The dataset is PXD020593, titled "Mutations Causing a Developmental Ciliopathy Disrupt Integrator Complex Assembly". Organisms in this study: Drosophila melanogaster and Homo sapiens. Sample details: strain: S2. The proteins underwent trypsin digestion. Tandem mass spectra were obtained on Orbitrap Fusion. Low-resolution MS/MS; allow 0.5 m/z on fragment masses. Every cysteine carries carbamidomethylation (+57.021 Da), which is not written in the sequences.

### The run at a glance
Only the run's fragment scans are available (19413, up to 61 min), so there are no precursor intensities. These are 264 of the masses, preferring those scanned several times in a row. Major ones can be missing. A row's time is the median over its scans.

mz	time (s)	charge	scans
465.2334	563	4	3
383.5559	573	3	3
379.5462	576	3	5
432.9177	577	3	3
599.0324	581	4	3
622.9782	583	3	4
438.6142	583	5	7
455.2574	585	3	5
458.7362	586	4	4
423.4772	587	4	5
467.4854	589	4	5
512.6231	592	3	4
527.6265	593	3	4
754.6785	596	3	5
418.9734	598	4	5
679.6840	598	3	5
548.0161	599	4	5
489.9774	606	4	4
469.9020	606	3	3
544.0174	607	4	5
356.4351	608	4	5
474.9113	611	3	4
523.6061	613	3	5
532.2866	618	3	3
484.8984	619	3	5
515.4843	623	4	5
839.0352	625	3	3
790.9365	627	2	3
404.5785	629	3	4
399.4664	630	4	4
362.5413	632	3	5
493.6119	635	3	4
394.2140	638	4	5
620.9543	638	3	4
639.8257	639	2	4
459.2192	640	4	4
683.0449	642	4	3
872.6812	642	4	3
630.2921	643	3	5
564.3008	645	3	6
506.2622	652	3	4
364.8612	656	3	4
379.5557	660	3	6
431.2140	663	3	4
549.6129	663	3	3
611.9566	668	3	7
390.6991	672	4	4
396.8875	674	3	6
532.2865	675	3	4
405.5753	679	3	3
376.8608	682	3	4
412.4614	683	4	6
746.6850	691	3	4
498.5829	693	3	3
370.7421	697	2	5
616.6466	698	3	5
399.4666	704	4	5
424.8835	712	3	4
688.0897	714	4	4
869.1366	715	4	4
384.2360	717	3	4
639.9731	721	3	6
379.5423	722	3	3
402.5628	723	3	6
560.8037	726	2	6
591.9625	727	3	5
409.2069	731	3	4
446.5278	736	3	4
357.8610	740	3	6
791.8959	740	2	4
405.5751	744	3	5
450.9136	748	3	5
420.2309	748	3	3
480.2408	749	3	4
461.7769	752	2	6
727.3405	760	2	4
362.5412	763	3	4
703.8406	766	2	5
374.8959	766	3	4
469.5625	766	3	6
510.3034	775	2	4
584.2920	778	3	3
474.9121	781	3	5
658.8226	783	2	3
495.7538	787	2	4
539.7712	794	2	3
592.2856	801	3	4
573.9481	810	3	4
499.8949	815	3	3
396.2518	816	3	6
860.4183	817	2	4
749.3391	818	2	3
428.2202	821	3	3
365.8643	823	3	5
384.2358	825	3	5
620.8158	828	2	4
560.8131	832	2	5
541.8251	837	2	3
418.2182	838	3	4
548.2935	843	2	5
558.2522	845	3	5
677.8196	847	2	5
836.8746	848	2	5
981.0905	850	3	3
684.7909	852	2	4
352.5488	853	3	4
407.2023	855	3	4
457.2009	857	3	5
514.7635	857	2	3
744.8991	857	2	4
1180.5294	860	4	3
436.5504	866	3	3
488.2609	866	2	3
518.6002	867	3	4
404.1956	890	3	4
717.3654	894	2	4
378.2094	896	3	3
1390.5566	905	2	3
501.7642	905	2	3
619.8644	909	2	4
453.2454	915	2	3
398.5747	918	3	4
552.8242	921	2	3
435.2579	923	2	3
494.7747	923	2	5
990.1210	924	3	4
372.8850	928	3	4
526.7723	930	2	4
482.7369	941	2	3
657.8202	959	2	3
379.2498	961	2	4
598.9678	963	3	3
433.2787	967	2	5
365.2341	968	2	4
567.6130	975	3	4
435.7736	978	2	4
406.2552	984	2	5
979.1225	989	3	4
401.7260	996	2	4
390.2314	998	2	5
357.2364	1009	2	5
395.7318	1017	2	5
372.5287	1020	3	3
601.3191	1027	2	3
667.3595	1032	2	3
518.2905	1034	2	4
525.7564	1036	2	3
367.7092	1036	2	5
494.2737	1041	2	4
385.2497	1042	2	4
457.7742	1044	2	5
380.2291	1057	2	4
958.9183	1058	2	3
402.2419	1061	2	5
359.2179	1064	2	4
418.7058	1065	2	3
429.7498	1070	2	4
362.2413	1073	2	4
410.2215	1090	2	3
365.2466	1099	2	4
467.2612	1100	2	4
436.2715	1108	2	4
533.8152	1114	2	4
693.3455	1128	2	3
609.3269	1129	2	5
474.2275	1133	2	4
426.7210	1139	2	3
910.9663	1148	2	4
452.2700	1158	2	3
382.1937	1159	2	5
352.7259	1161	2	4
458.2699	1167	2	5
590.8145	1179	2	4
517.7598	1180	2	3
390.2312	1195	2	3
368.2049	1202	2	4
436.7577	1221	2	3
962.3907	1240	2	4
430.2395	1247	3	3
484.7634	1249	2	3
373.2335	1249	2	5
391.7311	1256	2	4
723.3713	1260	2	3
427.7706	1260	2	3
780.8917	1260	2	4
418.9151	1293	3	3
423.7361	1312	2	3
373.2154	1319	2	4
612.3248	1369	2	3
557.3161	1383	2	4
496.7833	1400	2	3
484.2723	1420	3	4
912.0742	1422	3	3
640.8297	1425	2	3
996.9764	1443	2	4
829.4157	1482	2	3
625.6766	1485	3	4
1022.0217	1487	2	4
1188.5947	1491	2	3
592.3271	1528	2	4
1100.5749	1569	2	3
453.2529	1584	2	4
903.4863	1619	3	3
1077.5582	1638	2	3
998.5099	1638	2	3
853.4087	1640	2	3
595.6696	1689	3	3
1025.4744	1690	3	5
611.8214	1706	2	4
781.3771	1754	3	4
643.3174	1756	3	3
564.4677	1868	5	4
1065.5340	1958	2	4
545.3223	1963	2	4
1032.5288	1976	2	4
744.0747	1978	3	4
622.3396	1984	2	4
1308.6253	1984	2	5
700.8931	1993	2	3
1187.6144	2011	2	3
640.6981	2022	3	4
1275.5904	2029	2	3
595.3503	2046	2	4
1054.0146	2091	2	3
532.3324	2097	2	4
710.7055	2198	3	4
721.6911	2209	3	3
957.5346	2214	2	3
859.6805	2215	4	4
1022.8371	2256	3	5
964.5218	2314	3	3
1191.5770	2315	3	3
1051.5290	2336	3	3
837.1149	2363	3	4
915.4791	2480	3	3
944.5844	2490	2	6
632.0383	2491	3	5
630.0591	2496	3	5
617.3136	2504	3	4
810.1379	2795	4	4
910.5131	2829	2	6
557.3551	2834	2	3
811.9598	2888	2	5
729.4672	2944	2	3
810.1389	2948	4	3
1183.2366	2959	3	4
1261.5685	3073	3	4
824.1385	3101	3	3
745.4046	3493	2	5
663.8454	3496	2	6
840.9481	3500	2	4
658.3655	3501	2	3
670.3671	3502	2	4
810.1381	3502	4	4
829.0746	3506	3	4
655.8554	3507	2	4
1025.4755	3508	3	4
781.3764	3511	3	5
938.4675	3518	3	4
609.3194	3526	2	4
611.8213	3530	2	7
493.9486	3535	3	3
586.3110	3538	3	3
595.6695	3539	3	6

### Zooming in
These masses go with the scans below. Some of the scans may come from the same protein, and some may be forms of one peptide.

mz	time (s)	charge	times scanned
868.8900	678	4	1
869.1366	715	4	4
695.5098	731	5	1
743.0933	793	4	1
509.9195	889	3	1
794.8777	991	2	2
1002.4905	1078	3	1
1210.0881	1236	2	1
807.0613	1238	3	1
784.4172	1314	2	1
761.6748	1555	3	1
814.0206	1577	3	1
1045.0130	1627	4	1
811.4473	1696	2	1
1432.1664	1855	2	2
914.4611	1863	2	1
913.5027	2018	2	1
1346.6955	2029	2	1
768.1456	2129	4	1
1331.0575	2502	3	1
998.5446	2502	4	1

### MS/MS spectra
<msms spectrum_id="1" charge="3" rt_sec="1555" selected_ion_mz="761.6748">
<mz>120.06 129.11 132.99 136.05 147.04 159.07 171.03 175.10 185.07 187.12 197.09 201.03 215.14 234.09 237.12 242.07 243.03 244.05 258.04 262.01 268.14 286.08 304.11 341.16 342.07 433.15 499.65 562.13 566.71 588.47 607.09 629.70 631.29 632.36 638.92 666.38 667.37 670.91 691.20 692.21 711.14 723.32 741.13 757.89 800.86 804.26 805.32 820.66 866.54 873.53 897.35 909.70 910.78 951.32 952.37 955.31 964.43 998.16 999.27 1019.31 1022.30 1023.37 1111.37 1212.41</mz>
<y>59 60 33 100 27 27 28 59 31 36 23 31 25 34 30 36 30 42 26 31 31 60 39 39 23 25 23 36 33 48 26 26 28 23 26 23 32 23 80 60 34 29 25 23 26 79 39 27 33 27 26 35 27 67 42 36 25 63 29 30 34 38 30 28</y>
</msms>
Marked peaks: 175.10 y1, 304.11 y2, 433.15 y3, 804.26 y6, 951.32 y7, 1022.30 y8, 262.01 b2, 1019.31 b9, 566.71 b10^2+, 631.29 b11^2+, 132.99 a1, 234.09 a2, 562.13 y4 or b5, 691.20 y5 or b6, 120.06 imm. F, 805.32 y6 isotope, 952.37 y7 isotope
Putative IDs: {"CTDANEKAELEAFLEEEER": "99%"}
From: Eukaryotic translation initiation factor 4G1, isoform A (eIF4G1, O61380)

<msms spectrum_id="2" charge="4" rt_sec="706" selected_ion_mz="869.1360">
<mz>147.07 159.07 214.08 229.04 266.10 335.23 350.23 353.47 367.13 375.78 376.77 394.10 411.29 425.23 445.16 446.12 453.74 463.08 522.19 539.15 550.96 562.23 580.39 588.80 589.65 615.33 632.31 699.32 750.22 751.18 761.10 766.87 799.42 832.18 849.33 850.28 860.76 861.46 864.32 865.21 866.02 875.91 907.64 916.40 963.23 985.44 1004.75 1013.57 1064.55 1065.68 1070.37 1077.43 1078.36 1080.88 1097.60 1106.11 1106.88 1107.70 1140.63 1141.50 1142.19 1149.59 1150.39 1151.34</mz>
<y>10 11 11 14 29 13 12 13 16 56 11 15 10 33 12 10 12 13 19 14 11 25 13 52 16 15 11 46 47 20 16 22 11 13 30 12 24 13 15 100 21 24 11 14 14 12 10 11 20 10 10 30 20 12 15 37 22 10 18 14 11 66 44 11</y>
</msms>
Marked peaks: 147.07 y1, 335.23 y3, 463.08 y4, 562.23 y5, 699.32 y6, 350.23 y6^2+, 550.96 y9^2+, 615.33 y10^2+, 916.40 y16^2+, 1013.57 y18^2+, 1106.11 y21^2+, 1149.59 y22^2+, 766.87 y22^3+, 1070.37 y31^3+, 266.10 b2, 394.10 b3, 522.19 b4, 750.22 b6, 375.78 b6^2+, 849.33 b7, 425.23 b7^2+, 453.74 b8^2+, 539.15 b10^2+, 588.80 b11^2+, 632.31 b12^2+, 445.16 y4-H2O, 1077.43 b10 or y20^2+, 159.07 imm. W, 751.18 b6 isotope, 850.28 b7 isotope
Putative IDs: {"HQQQNNVGGNVSGGAGHSN[+0.9840]GNNDENTWHVQTSK": "60%", "HQQQNNVGGNVSGGAGHSNGNN[+0.9840]DENTWHVQTSK": "20%", "HQQQNNVGGNVSGGAGHSNGN[+0.9840]NDENTWHVQTSK": "15%"}
From: Eukaryotic translation initiation factor 4G1, isoform A (eIF4G1, O61380)

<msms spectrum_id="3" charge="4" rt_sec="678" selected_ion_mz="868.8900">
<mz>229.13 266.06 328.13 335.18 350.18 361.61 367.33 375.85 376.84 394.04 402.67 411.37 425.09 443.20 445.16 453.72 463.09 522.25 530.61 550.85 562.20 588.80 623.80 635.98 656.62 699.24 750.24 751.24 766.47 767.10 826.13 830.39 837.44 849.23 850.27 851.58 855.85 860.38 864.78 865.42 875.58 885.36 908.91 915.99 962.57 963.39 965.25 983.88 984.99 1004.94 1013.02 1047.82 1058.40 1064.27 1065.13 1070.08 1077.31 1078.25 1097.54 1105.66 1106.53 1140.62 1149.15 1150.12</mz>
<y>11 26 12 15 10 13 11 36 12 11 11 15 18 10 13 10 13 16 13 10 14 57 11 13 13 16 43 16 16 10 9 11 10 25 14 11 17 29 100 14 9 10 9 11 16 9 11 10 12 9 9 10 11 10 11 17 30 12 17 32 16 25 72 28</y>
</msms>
Marked peaks: 335.18 y3, 463.09 y4, 562.20 y5, 699.24 y6, 885.36 y7, 550.85 y9^2+, 915.99 y16^2+, 1013.02 y18^2+, 1105.66 y21^2+, 1149.15 y22^2+, 766.47 y22^3+, 875.58 y26^3+, 266.06 b2, 394.04 b3, 522.25 b4, 750.24 b6, 375.85 b6^2+, 849.23 b7, 425.09 b7^2+, 453.72 b8^2+, 1077.31 b10, 588.80 b11^2+, 865.42 b18^2+, 1065.13 b22^2+, 751.24 b6 isotope, 850.27 b7 isotope, 1078.25 b10 isotope
Putative IDs: {"HQQQNNVGGNVSGGAGHSNGNNDENTWHVQTSK": "99%"}
From: Eukaryotic translation initiation factor 4G1, isoform A (eIF4G1, O61380)

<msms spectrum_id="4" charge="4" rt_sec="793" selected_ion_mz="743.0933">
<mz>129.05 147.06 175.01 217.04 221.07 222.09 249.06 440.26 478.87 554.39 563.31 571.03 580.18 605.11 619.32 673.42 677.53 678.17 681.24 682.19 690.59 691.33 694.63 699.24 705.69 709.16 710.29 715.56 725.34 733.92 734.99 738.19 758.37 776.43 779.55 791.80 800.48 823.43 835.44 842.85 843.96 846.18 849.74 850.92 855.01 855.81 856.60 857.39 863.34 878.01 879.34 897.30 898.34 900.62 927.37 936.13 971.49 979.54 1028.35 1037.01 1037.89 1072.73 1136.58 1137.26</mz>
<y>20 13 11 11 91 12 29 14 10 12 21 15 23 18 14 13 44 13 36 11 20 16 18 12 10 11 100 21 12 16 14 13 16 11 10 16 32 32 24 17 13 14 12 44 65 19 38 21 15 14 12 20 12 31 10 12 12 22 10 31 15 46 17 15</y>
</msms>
Marked peaks: 175.01 y1, 571.03 y5, 900.62 y15^2+, 936.13 y16^2+, 979.54 y17^2+, 1037.01 y18^2+, 1072.73 y19^2+, 1136.58 y21^2+, 791.80 y22^3+, 249.06 b2, 897.30 b10, 800.48 b23^3+, 879.34 b10-H2O, 221.07 a2
Putative IDs: {"TFSSSSTGAADSALQQQQHQHSNPGQNR": "99%"}
From: E3 ubiquitin-protein ligase ZNRF1 (detr, Q9W3V3)

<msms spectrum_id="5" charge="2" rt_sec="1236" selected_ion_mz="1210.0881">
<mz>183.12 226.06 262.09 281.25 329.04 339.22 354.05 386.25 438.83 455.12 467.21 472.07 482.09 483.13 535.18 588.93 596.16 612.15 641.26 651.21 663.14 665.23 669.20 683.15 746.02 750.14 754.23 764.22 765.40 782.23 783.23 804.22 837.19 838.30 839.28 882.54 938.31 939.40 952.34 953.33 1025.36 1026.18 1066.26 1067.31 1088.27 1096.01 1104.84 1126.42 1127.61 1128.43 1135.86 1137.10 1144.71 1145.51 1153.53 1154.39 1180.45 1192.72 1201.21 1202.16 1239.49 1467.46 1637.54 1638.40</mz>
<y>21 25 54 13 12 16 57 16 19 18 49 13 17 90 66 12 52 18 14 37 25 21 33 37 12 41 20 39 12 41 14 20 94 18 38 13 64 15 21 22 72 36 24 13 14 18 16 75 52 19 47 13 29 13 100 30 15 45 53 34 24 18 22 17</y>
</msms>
Marked peaks: 262.09 y2, 535.18 y5, 663.14 y6, 750.14 y7, 837.19 y8, 938.31 y9, 1025.36 y10, 1126.42 y11, 1239.49 y12, 1467.46 y14, 1637.54 y16, 1104.84 y21^2+, 1153.53 y22^2+, 339.22 b3, 467.21 b4, 596.16 b5, 683.15 b6, 782.23 b7, 839.28 b8, 952.34 b9, 1066.26 b10, 1180.45 b11, 1096.01 y21-H2O^2+, 665.23 b6-H2O, 764.22 b7-H2O, 183.12 a2, 754.23 a7, 1201.21 prec-H2O^2+, 783.23 b7 isotope, 838.30 y8 isotope, 939.40 y9 isotope, 1026.18 y10 isotope, 1067.31 b10 isotope, 1127.61 y11 isotope, 1638.40 y16 isotope
Putative IDs: {"IPQQESVGLNNLTSTSSQGSESR": "99%"}
From: Eukaryotic translation initiation factor 4G1, isoform A (eIF4G1, O61380)

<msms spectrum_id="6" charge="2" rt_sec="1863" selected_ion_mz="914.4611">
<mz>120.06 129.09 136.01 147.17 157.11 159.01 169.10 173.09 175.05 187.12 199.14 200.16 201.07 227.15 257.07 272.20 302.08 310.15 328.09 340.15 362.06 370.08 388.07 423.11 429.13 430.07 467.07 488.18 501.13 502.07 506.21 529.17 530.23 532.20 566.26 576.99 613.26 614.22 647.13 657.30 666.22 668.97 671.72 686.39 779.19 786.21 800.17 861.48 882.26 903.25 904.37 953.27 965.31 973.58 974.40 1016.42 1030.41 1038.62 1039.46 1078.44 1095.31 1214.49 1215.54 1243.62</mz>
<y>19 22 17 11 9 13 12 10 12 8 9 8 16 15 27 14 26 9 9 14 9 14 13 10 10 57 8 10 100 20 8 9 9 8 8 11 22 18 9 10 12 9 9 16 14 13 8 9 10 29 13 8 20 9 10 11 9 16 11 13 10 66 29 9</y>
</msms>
Marked peaks: 147.17 y1, 903.25 y8, 1016.42 y9, 1214.49 y11, 302.08 b2, 430.07 b3, 501.13 b4, 614.22 b5, 129.09 y1-H2O, 502.07 b4 isotope, 904.37 y8 isotope, 1215.54 y11 isotope
Putative IDs: {"[+42.0106]-MQQAIPTLPTQSDIDK": "99%"}
From: Eukaryotic translation initiation factor 4G1, isoform A (eIF4G1, O61380)

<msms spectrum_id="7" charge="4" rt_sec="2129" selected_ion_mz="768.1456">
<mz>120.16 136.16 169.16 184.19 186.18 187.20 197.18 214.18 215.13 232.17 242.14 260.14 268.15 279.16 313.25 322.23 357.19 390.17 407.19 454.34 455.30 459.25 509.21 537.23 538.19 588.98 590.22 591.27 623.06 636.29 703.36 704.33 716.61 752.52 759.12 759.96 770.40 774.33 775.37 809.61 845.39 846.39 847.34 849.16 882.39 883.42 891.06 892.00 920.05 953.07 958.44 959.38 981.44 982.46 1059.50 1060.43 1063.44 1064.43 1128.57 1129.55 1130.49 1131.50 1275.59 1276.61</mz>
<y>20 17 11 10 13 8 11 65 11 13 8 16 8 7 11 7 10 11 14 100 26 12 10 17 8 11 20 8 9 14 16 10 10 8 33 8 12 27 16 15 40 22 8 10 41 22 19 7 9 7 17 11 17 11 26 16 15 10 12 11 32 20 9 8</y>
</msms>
Marked peaks: 322.23 y2, 459.25 y3, 590.22 y4, 703.36 y5, 774.33 y6, 845.39 y7, 958.44 y8, 1059.50 y9, 1130.49 y10, 809.61 y15^2+, 891.06 y16^2+, 920.05 y25^3+, 953.07 y26^3+, 313.25 b3, 588.98 b11^2+, 509.21 b5-NH3, 214.18 b2 or b4^2+, 120.16 imm. F, 136.16 imm. Y, 591.27 y4 isotope, 775.37 y6 isotope, 846.39 y7 isotope, 959.38 y8 isotope, 1060.43 y9 isotope, 1131.50 y10 isotope
Putative IDs: {"VNVNVLNHDGNLYDASTIATLAALMHFR": "99%"}
From: Exosome complex component RRP45 (Rrp45, Q8T4A9)

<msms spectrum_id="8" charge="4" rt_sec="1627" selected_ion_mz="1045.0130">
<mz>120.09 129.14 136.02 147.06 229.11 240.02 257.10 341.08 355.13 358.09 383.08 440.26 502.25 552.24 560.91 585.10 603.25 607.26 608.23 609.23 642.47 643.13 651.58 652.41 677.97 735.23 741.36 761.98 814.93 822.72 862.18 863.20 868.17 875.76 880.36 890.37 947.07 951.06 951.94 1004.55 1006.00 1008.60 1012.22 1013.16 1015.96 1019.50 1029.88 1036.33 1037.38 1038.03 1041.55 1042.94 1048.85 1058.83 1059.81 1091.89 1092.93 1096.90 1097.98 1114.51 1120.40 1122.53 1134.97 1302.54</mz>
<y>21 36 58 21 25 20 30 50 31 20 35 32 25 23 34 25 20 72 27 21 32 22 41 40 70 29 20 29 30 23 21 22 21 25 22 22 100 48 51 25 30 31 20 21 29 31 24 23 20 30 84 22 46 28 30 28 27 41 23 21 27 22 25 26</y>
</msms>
Marked peaks: 607.26 y5, 603.25 y10^2+, 1302.54 y11, 257.10 b2, 358.09 b3, 651.58 b11^2+, 1096.90 b19^2+, 240.02 b2-NH3, 880.36 b8-NH3, 1006.00 b18-H2O^2+, 229.11 a2, 735.23 y6 or b13^2+, 120.09 imm. F, 136.02 imm. Y, 608.23 y5 isotope
Putative IDs: {"QQTFPASHLQYAPAPMPYYQYQYVPTLQQQPPHTR with an M+2 precursor": "90%"}
From: Eukaryotic translation initiation factor 4G1, isoform A (eIF4G1, O61380)

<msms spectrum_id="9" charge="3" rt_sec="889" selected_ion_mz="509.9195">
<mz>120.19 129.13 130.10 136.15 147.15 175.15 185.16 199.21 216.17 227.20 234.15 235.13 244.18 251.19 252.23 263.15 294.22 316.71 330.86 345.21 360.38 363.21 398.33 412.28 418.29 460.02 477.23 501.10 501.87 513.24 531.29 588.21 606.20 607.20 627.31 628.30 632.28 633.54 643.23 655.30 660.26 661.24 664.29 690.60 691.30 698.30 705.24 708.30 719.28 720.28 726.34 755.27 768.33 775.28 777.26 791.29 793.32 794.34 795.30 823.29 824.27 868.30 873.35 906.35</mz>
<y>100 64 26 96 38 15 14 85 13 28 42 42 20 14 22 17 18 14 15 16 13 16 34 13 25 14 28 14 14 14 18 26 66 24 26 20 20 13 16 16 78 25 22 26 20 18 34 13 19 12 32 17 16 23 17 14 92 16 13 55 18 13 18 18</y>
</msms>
Marked peaks: 147.15 y1, 234.15 y2, 363.21 y3, 477.23 y4, 606.20 y5, 705.24 y6, 868.30 y7, 418.29 b3, 531.29 b4, 660.26 b5, 330.86 b5^2+, 823.29 b6, 412.28 b6^2+, 129.13 y1-H2O, 588.21 y5-H2O, 513.24 b4-H2O, 691.30 b11^2+ or y11^2+, 120.19 imm. F, 136.15 imm. Y, 607.20 y5 isotope, 661.24 b5 isotope, 824.27 b6 isotope
Putative IDs: {"FNRLEYVENESK": "99%"}
From: Eukaryotic translation initiation factor 4G1, isoform A (eIF4G1, O61380)

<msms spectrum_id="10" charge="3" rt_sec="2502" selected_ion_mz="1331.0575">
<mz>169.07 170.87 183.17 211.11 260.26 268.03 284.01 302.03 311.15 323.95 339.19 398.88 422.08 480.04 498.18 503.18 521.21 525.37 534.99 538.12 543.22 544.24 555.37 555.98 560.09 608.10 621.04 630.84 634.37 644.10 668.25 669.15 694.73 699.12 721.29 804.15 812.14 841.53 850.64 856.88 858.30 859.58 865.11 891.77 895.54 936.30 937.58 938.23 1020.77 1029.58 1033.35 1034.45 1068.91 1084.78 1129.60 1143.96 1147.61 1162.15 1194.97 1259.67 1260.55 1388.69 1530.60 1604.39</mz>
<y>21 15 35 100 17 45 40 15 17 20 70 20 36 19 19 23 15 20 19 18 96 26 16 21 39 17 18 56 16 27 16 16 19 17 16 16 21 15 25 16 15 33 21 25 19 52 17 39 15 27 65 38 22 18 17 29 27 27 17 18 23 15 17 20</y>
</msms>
Marked peaks: 260.26 y2, 543.22 y5, 644.10 y6, 422.08 y8^2+, 1530.60 y14, 1194.97 y23^2+, 211.11 b2, 268.03 b6^2+, 634.37 b7, 721.29 b8, 936.30 b10, 1259.67 b13, 1068.91 b21^2+, 183.17 a2, 1033.35 b11 or y20^2+, 544.24 y5 isotope
Putative IDs: {"IPPVGAVSSQPLIQTDPLIPIGAPVMANADWVVTPADLK": "90%"}
From: Epidermal growth factor receptor pathway substrate clone 15, isoform A (Eps-15, Q9W111)

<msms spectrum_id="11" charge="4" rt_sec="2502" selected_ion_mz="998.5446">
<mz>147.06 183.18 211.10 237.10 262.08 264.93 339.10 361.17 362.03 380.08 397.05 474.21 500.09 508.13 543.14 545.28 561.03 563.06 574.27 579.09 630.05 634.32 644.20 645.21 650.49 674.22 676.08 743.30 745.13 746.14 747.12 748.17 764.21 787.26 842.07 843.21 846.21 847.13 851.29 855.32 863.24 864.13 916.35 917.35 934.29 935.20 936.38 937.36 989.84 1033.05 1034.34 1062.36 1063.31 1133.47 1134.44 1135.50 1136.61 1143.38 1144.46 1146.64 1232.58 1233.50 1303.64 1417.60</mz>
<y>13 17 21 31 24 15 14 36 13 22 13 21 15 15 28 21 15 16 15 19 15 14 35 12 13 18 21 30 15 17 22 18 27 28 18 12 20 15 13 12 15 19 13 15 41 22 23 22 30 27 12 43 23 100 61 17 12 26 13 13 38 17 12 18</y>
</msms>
The same neutral mass as scan 10, at another charge and at about the same time. Shared peaks include scan 10's b2, b7, b10, y5 and y6.
Marked peaks: 147.06 y1, 543.14 y5, 644.20 y6, 743.30 y7, 1143.38 y10, 1033.05 y20^2+, 211.10 b2, 634.32 b7, 361.17 b8^2+, 936.38 b10, 1133.47 b23^2+, 645.21 y6 isotope, 1144.46 y10 isotope
Putative IDs: {"IPPVGAVSSQPLIQTDPLIPIGAPVMANADWVVTPADLK": "90%"}
From: Epidermal growth factor receptor pathway substrate clone 15, isoform A (Eps-15, Q9W111)

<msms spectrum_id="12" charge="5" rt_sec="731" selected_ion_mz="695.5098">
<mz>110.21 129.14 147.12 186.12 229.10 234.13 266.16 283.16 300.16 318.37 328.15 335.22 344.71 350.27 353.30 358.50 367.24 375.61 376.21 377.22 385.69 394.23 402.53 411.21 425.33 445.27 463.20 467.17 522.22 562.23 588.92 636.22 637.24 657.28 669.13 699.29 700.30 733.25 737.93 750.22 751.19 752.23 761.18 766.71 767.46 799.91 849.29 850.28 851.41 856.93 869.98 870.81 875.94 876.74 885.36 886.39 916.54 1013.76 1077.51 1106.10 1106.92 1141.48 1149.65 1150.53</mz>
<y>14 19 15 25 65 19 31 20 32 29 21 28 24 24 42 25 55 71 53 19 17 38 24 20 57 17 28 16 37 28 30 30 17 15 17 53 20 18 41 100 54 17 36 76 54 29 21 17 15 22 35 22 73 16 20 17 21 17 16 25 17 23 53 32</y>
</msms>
Relative to scan 3, this peptide measures about 0.98 Da heavier. Shared peaks include scan 3's y3, y4, y5, y6, y7, y21^2+, y22^3+ and y26^3+.
Marked peaks: 147.12 y1, 234.13 y2, 335.22 y3, 463.20 y4, 562.23 y5, 699.29 y6, 350.27 y6^2+, 885.36 y7, 916.54 y16^2+, 657.28 y17^3+, 1013.76 y18^2+, 1106.10 y21^2+, 737.93 y21^3+, 1149.65 y22^2+, 766.71 y22^3+, 799.91 y23^3+, 875.94 y26^3+, 266.16 b2, 394.23 b3, 522.22 b4, 636.22 b5, 750.22 b6, 375.61 b6^2+, 849.29 b7, 425.33 b7^2+, 588.92 b11^2+, 129.14 y1-H2O, 733.25 b6-NH3, 1077.51 b10 or y20^2+, 637.24 b5 isotope, 700.30 y6 isotope, 751.19 b6 isotope
Putative IDs: {"HQQQNNVGGNVSGGAGHSN[+0.9840]GNNDENTWHVQTSK": "60%", "HQQQNNVGGNVSGGAGHSNGNN[+0.9840]DENTWHVQTSK": "10%", "HQQQNNVGGNVSGGAGHSNGN[+0.9840]NDENTWHVQTSK": "10%", "HQQQNNVGGNVSGGAGHSNGNNDEN[+0.9840]TWHVQTSK": "10%"}
From: Eukaryotic translation initiation factor 4G1, isoform A (eIF4G1, O61380)

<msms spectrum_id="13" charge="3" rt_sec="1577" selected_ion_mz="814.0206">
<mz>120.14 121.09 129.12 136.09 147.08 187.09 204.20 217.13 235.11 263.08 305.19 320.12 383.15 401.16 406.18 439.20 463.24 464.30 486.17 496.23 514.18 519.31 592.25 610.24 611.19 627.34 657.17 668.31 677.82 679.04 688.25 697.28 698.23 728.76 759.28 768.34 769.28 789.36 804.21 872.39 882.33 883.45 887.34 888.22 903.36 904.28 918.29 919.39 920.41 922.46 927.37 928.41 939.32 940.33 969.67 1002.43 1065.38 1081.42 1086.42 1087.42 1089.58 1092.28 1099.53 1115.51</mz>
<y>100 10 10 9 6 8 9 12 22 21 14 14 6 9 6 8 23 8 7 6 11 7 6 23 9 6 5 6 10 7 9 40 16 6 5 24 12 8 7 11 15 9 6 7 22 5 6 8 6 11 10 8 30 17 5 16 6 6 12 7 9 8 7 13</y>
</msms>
Marked peaks: 147.08 y1, 204.20 y2, 305.19 y3, 406.18 y4, 463.24 y5, 610.24 y6, 697.28 y7, 768.34 y8, 882.33 y9, 939.32 y10, 1086.42 y11, 688.25 y14^2+, 887.34 y17^2+, 1089.58 y21^2+, 263.08 b2, 320.12 b3, 804.21 b7, 918.29 b8, 1065.38 b9, 677.82 b12^2+, 872.39 b16^2+, 129.12 y1-H2O, 187.09 y2-NH3, 235.11 a2, 120.14 imm. F, 464.30 y5 isotope, 611.19 y6 isotope, 698.23 y7 isotope, 769.28 y8 isotope, 883.45 y9 isotope, 940.33 y10 isotope, 1087.42 y11 isotope
Putative IDs: {"FDGFEAHNFSSDFGNASFGTTGK": "99%"}
From: Epidermal growth factor receptor pathway substrate clone 15, isoform A (Eps-15, Q9W111)

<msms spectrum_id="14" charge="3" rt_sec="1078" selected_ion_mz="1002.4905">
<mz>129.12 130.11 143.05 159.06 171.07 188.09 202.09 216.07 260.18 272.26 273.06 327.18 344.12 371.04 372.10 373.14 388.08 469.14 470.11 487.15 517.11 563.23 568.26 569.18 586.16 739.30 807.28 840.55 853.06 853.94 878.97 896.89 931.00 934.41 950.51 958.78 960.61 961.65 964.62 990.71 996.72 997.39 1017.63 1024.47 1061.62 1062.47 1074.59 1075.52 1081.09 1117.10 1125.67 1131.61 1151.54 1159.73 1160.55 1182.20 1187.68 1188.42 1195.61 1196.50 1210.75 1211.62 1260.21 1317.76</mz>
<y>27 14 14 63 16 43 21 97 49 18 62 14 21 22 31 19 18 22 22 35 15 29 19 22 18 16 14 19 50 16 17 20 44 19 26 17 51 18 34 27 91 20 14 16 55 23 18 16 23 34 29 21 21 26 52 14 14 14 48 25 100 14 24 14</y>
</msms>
Marked peaks: 260.18 y2, 563.23 y5, 934.41 y8, 853.06 y15^2+, 960.61 y17^2+, 1061.62 y19^2+, 1125.67 y20^2+, 1182.20 y21^2+, 1210.75 y22^2+, 1260.21 y23^2+, 840.55 y23^3+, 1317.76 y24^2+, 878.97 y24^3+, 931.00 y26^3+, 964.62 y27^3+, 216.07 b2, 273.06 b3, 372.10 b4, 487.15 b5, 586.16 b6, 129.12 y1-H2O, 469.14 b5-H2O, 470.11 b5-NH3, 568.26 b6-H2O, 739.30 b8-NH3, 188.09 a2, 344.12 a4, 569.18 b6-NH3 or y15^3+, 996.72 prec-H2O^3+
Putative IDs: {"NTGVDVGLQSDSKPETTLNDKQDSTDLK": "99%"}
From: Eukaryotic translation initiation factor 4G1, isoform A (eIF4G1, O61380)

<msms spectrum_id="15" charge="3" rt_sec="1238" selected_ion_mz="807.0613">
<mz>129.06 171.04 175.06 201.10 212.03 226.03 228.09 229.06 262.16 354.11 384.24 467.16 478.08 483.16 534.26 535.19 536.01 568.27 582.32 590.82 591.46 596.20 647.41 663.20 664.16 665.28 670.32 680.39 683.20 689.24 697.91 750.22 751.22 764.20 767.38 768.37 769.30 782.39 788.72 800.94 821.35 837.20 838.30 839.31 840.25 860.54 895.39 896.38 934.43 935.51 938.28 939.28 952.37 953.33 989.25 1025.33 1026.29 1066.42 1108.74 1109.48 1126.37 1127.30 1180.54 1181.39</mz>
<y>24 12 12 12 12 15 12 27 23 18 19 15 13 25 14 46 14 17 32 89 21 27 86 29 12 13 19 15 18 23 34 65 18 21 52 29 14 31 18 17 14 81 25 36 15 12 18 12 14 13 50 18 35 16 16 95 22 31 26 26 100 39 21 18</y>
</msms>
Same neutral mass as scan 5, at another charge and at about the same time. The peaks in common include scan 5's y2, y5, y6, y7, y8, y9, y10 and y11.
Marked peaks: 175.06 y1, 262.16 y2, 478.08 y4, 535.19 y5, 663.20 y6, 750.22 y7, 837.20 y8, 938.28 y9, 1025.33 y10, 1126.37 y11, 467.16 b4, 596.20 b5, 683.20 b6, 782.39 b7, 839.31 b8, 952.37 b9, 1066.42 b10, 1180.54 b11, 590.82 b11^2+, 647.41 b12^2+, 697.91 b13^2+, 665.28 b6-H2O, 764.20 b7-H2O, 821.35 b8-H2O, 934.43 b9-H2O, 800.94 prec-H2O^3+, 536.01 y5 isotope, 664.16 y6 isotope, 751.22 y7 isotope, 838.30 y8 isotope, 840.25 b8 isotope, 939.28 y9 isotope, 953.33 b9 isotope, 1026.29 y10 isotope, 1127.30 y11 isotope, 1181.39 b11 isotope
Putative IDs: {"IPQQESVGLNNLTSTSSQGSESR": "98%"}
From: Eukaryotic translation initiation factor 4G1, isoform A (eIF4G1, O61380)

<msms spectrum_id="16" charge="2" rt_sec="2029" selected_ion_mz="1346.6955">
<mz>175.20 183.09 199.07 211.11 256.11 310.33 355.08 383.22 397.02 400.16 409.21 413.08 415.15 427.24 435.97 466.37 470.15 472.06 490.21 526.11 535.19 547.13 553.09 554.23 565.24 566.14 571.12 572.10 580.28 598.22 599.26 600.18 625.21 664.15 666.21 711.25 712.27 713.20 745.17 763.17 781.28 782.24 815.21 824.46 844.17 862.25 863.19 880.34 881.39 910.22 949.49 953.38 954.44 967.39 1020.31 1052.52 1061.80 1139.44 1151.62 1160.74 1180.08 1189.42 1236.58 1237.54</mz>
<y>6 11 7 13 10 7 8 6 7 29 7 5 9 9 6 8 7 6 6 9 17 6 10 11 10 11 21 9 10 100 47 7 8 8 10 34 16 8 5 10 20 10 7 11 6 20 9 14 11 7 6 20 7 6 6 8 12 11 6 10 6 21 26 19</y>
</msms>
Marked peaks: 400.16 y3, 598.22 y5, 711.25 y6, 824.46 y7, 953.38 y8, 1052.52 y9, 1139.44 y10, 1236.58 y11, 1160.74 y22^2+, 470.15 b5, 571.12 b6, 781.28 b8, 880.34 b9, 967.39 b10, 383.22 y3-NH3, 580.28 y5-H2O, 1180.08 y23-H2O^2+, 199.07 b2-H2O, 355.08 b4-H2O, 553.09 b6-H2O, 862.25 b9-H2O, 949.49 b10-H2O, 1020.31 b11-H2O, 572.10 b6 isotope, 599.26 y5 isotope, 712.27 y6 isotope, 782.24 b8 isotope, 863.19 b9-H2O isotope, 954.44 y8 isotope, 1237.54 y11 isotope
Putative IDs: {"TDVGPTPIVSAMTDAPSVEILPTPQR": "99%"}
From: Eukaryotic translation initiation factor 4G1, isoform A (eIF4G1, O61380)

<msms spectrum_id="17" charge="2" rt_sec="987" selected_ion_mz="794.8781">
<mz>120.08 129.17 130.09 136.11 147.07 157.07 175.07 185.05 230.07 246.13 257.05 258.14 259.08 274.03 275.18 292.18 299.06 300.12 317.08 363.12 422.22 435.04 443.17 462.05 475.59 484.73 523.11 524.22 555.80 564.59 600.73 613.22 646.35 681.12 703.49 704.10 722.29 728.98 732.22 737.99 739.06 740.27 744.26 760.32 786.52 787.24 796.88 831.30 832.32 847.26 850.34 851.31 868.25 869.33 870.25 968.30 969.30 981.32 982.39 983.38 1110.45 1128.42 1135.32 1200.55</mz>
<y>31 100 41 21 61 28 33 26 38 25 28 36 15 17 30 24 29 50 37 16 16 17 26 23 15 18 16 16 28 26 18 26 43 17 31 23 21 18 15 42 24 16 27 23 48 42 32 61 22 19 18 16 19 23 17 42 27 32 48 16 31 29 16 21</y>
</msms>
Marked peaks: 147.07 y1, 275.18 y2, 422.22 y3, 868.25 y7, 981.32 y8, 230.07 b2, 317.08 b3, 850.34 b7, 129.17 y1-H2O, 257.05 y2-H2O, 258.14 y2-NH3, 299.06 b3-H2O, 300.12 b3-NH3, 462.05 b4-H2O, 120.08 imm. F, 136.11 imm. Y
Putative IDs: {"DNSYKLESETFQK": "99%"}
From: Eukaryotic translation initiation factor 4G1, isoform A (eIF4G1, O61380)

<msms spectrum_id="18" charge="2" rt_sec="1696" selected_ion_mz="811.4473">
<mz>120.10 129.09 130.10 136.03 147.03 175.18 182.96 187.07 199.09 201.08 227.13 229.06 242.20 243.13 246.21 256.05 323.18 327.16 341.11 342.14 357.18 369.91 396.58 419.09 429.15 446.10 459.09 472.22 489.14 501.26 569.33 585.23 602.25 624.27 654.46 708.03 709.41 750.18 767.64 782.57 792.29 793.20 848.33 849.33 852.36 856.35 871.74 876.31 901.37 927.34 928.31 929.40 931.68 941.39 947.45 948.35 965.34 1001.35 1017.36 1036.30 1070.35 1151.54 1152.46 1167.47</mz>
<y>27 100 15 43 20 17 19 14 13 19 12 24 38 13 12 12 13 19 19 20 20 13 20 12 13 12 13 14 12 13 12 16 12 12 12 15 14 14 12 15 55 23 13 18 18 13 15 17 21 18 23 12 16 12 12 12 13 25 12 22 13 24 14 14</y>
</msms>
Marked peaks: no assignments
Putative IDs: no confident match

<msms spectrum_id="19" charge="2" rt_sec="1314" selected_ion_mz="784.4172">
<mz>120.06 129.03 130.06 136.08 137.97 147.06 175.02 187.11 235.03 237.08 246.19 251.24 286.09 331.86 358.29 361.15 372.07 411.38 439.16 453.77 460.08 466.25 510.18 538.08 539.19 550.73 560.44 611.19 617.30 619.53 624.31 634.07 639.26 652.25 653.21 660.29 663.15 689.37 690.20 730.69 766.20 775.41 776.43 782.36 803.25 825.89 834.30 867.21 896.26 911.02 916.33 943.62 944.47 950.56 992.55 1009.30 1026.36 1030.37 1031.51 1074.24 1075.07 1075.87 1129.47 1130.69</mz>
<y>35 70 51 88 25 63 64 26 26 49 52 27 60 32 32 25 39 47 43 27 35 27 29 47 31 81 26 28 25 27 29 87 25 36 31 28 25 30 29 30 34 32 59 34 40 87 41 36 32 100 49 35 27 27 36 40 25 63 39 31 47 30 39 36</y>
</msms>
Marked peaks: 147.06 y1, 246.19 y2, 361.15 y3, 803.25 y7, 916.33 y8, 1030.37 y9, 1129.47 y10, 439.16 b4, 538.08 b5, 652.25 b6, 129.03 y1-H2O, 510.18 a5, 624.31 a6, 775.41 prec-H2O^2+, 1031.51 y9 isotope
Putative IDs: {"GMIHVNLSLNQDVK": "99%"}
From: Eukaryotic translation initiation factor 4G1, isoform A (eIF4G1, O61380)

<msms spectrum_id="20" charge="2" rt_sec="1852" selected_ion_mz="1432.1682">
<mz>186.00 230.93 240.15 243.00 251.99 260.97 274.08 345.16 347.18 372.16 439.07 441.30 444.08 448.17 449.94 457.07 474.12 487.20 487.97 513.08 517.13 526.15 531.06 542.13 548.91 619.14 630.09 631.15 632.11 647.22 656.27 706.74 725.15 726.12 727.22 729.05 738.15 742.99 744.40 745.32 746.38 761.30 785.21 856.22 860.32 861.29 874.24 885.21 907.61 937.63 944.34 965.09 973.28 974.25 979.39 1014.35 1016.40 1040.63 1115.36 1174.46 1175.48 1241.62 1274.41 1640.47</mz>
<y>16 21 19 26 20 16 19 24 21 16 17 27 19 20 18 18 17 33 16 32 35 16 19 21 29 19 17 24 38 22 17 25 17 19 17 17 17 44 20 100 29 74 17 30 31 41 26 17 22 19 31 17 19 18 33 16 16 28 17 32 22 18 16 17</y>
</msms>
Marked peaks: 517.13 y4, 631.15 y5, 745.32 y6, 860.32 y7, 973.28 y8, 1174.46 y10, 186.00 b2, 531.06 b5, 632.11 b6, 761.30 b7, 874.24 b8, 513.08 b5-H2O, 856.22 b8-H2O, 944.34 b9-NH3, 1014.35 b10-H2O, 746.38 y6 isotope, 1175.48 y10 isotope
Putative IDs: {"NATDETEISAMALQDVNSLDNNQIEK": "90%"}
From: Eukaryotic translation initiation factor 4G1, isoform A (eIF4G1, O61380)

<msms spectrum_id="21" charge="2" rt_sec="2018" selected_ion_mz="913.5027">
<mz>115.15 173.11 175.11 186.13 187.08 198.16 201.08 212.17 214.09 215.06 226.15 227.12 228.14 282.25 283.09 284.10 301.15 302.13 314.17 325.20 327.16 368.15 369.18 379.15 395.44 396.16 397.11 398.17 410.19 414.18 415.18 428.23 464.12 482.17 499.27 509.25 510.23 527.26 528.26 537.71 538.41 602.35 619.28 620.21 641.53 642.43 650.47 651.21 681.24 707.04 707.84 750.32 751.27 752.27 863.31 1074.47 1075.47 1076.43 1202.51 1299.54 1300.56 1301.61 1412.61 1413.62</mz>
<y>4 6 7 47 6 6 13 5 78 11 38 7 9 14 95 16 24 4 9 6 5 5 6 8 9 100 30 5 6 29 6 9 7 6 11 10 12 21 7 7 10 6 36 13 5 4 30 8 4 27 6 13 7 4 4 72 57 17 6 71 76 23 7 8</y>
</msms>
Marked peaks: 175.11 y1, 619.28 y5, 750.32 y6, 863.31 y7, 1074.47 y9, 537.71 y9^2+, 1202.51 y10, 1299.54 y11, 650.47 y11^2+, 1412.61 y12, 707.04 y12^2+, 214.09 b2, 301.15 b3, 414.18 b4, 527.26 b5, 283.09 b3-H2O, 396.16 b4-H2O, 509.25 b5-H2O, 510.23 b5-NH3, 186.13 a2, 499.27 a5, 397.11 b4-H2O isotope, 415.18 b4 isotope, 528.26 b5 isotope, 620.21 y5 isotope, 751.27 y6 isotope, 1075.47 y9 isotope
Putative IDs: {"NVSILPQPNLMPSFIR": "99%"}
From: Eukaryotic translation initiation factor 4G1, isoform A (eIF4G1, O61380)

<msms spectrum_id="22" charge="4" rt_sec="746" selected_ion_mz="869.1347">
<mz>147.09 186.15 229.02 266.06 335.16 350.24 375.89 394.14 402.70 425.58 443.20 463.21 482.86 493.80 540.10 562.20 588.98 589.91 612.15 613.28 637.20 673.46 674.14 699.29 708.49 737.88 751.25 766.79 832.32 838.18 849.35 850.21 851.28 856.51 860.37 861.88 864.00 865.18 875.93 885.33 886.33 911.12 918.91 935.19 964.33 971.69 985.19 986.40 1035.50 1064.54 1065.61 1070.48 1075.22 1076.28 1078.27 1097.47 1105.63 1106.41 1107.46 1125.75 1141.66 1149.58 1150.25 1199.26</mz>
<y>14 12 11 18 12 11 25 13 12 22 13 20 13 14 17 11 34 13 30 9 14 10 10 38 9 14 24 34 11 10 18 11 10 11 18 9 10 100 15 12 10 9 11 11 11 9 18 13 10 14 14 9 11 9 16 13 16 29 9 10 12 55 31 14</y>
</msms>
Against scan 3, the neutral mass is about 0.98 Da heavier. Recurring here: that scan's b22^2+, y3, y4, y5, y6, y7, y21^2+ and y22^3+.
Marked peaks: 147.09 y1, 335.16 y3, 463.21 y4, 562.20 y5, 699.29 y6, 350.24 y6^2+, 885.33 y7, 443.20 y7^2+, 986.40 y8, 493.80 y8^2+, 1105.63 y21^2+, 766.79 y22^3+, 266.06 b2, 394.14 b3, 637.20 b5, 751.25 b6, 425.58 b7^2+, 964.33 b9, 482.86 b9^2+, 588.98 b11^2+, 1065.61 b22^2+, 832.32 b7-H2O
Putative IDs: {"HQQQN[+0.9840]NVGGNVSGGAGHSNGNNDENTWHVQTSK": "65%", "HQQQNN[+0.9840]VGGNVSGGAGHSNGNNDENTWHVQTSK": "20%", "HQQQ[+0.9840]NNVGGNVSGGAGHSNGNNDENTWHVQTSK": "10%"}
From: Eukaryotic translation initiation factor 4G1, isoform A (eIF4G1, O61380)

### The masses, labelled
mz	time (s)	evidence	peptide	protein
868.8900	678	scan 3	HQQQNNVGGNVSGGAGHSNGNNDENTWHVQTSK	eIF4G1
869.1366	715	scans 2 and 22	HQQQN[+0.9840]NVGGNVSGGAGHSNGNNDENTWHVQTSK (site uncertain)	eIF4G1
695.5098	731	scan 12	HQQQNNVGGNVSGGAGHSN[+0.9840]GNNDENTWHVQTSK (site uncertain)	eIF4G1
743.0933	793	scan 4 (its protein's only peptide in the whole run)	TFSSSSTGAADSALQQQQHQHSNPGQNR	detr (rests on one peptide)
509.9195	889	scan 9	FNRLEYVENESK	eIF4G1
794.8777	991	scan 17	DNSYKLESETFQK	eIF4G1
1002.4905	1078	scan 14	NTGVDVGLQSDSKPETTLNDKQDSTDLK	eIF4G1
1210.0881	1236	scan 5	IPQQESVGLNNLTSTSSQGSESR	eIF4G1
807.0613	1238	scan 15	IPQQESVGLNNLTSTSSQGSESR	eIF4G1
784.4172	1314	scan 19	GMIHVNLSLNQDVK	eIF4G1
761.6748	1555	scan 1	CTDANEKAELEAFLEEEER	eIF4G1
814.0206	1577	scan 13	FDGFEAHNFSSDFGNASFGTTGK	Eps-15
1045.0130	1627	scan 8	QQTFPASHLQYAPAPMPYYQYQYVPTLQQQPPHTR with an M+2 precursor	eIF4G1
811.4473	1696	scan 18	unassigned	-
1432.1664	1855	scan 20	NATDETEISAMALQDVNSLDNNQIEK	eIF4G1
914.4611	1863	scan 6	[+42.0106]-MQQAIPTLPTQSDIDK	eIF4G1
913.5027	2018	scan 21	NVSILPQPNLMPSFIR	eIF4G1
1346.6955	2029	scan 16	TDVGPTPIVSAMTDAPSVEILPTPQR	eIF4G1
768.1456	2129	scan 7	VNVNVLNHDGNLYDASTIATLAALMHFR	Rrp45
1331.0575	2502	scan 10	IPPVGAVSSQPLIQTDPLIPIGAPVMANADWVVTPADLK	Eps-15
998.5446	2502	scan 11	IPPVGAVSSQPLIQTDPLIPIGAPVMANADWVVTPADLK	Eps-15

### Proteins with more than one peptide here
- Scans 1, 2, 3, 5, 6, 8, 9, 12, 14, 15, 16, 17, 19, 20, 21 and 22: 12 peptides of Eukaryotic translation initiation factor 4G1, isoform A (eIF4G1, O61380). These scans cover residues 1-16, 95-129, 273-295, 311-336, 510-535, 565-592, 643-658, 705-718, 869-887, 1078-1110, 1488-1499 and 1565-1577 of its 1666 residues.
- Scans 10, 11 and 13: 2 peptides of Epidermal growth factor receptor pathway substrate clone 15, isoform A (Eps-15, Q9W111). These scans cover residues 278-316 and 1185-1207 of its 1253 residues.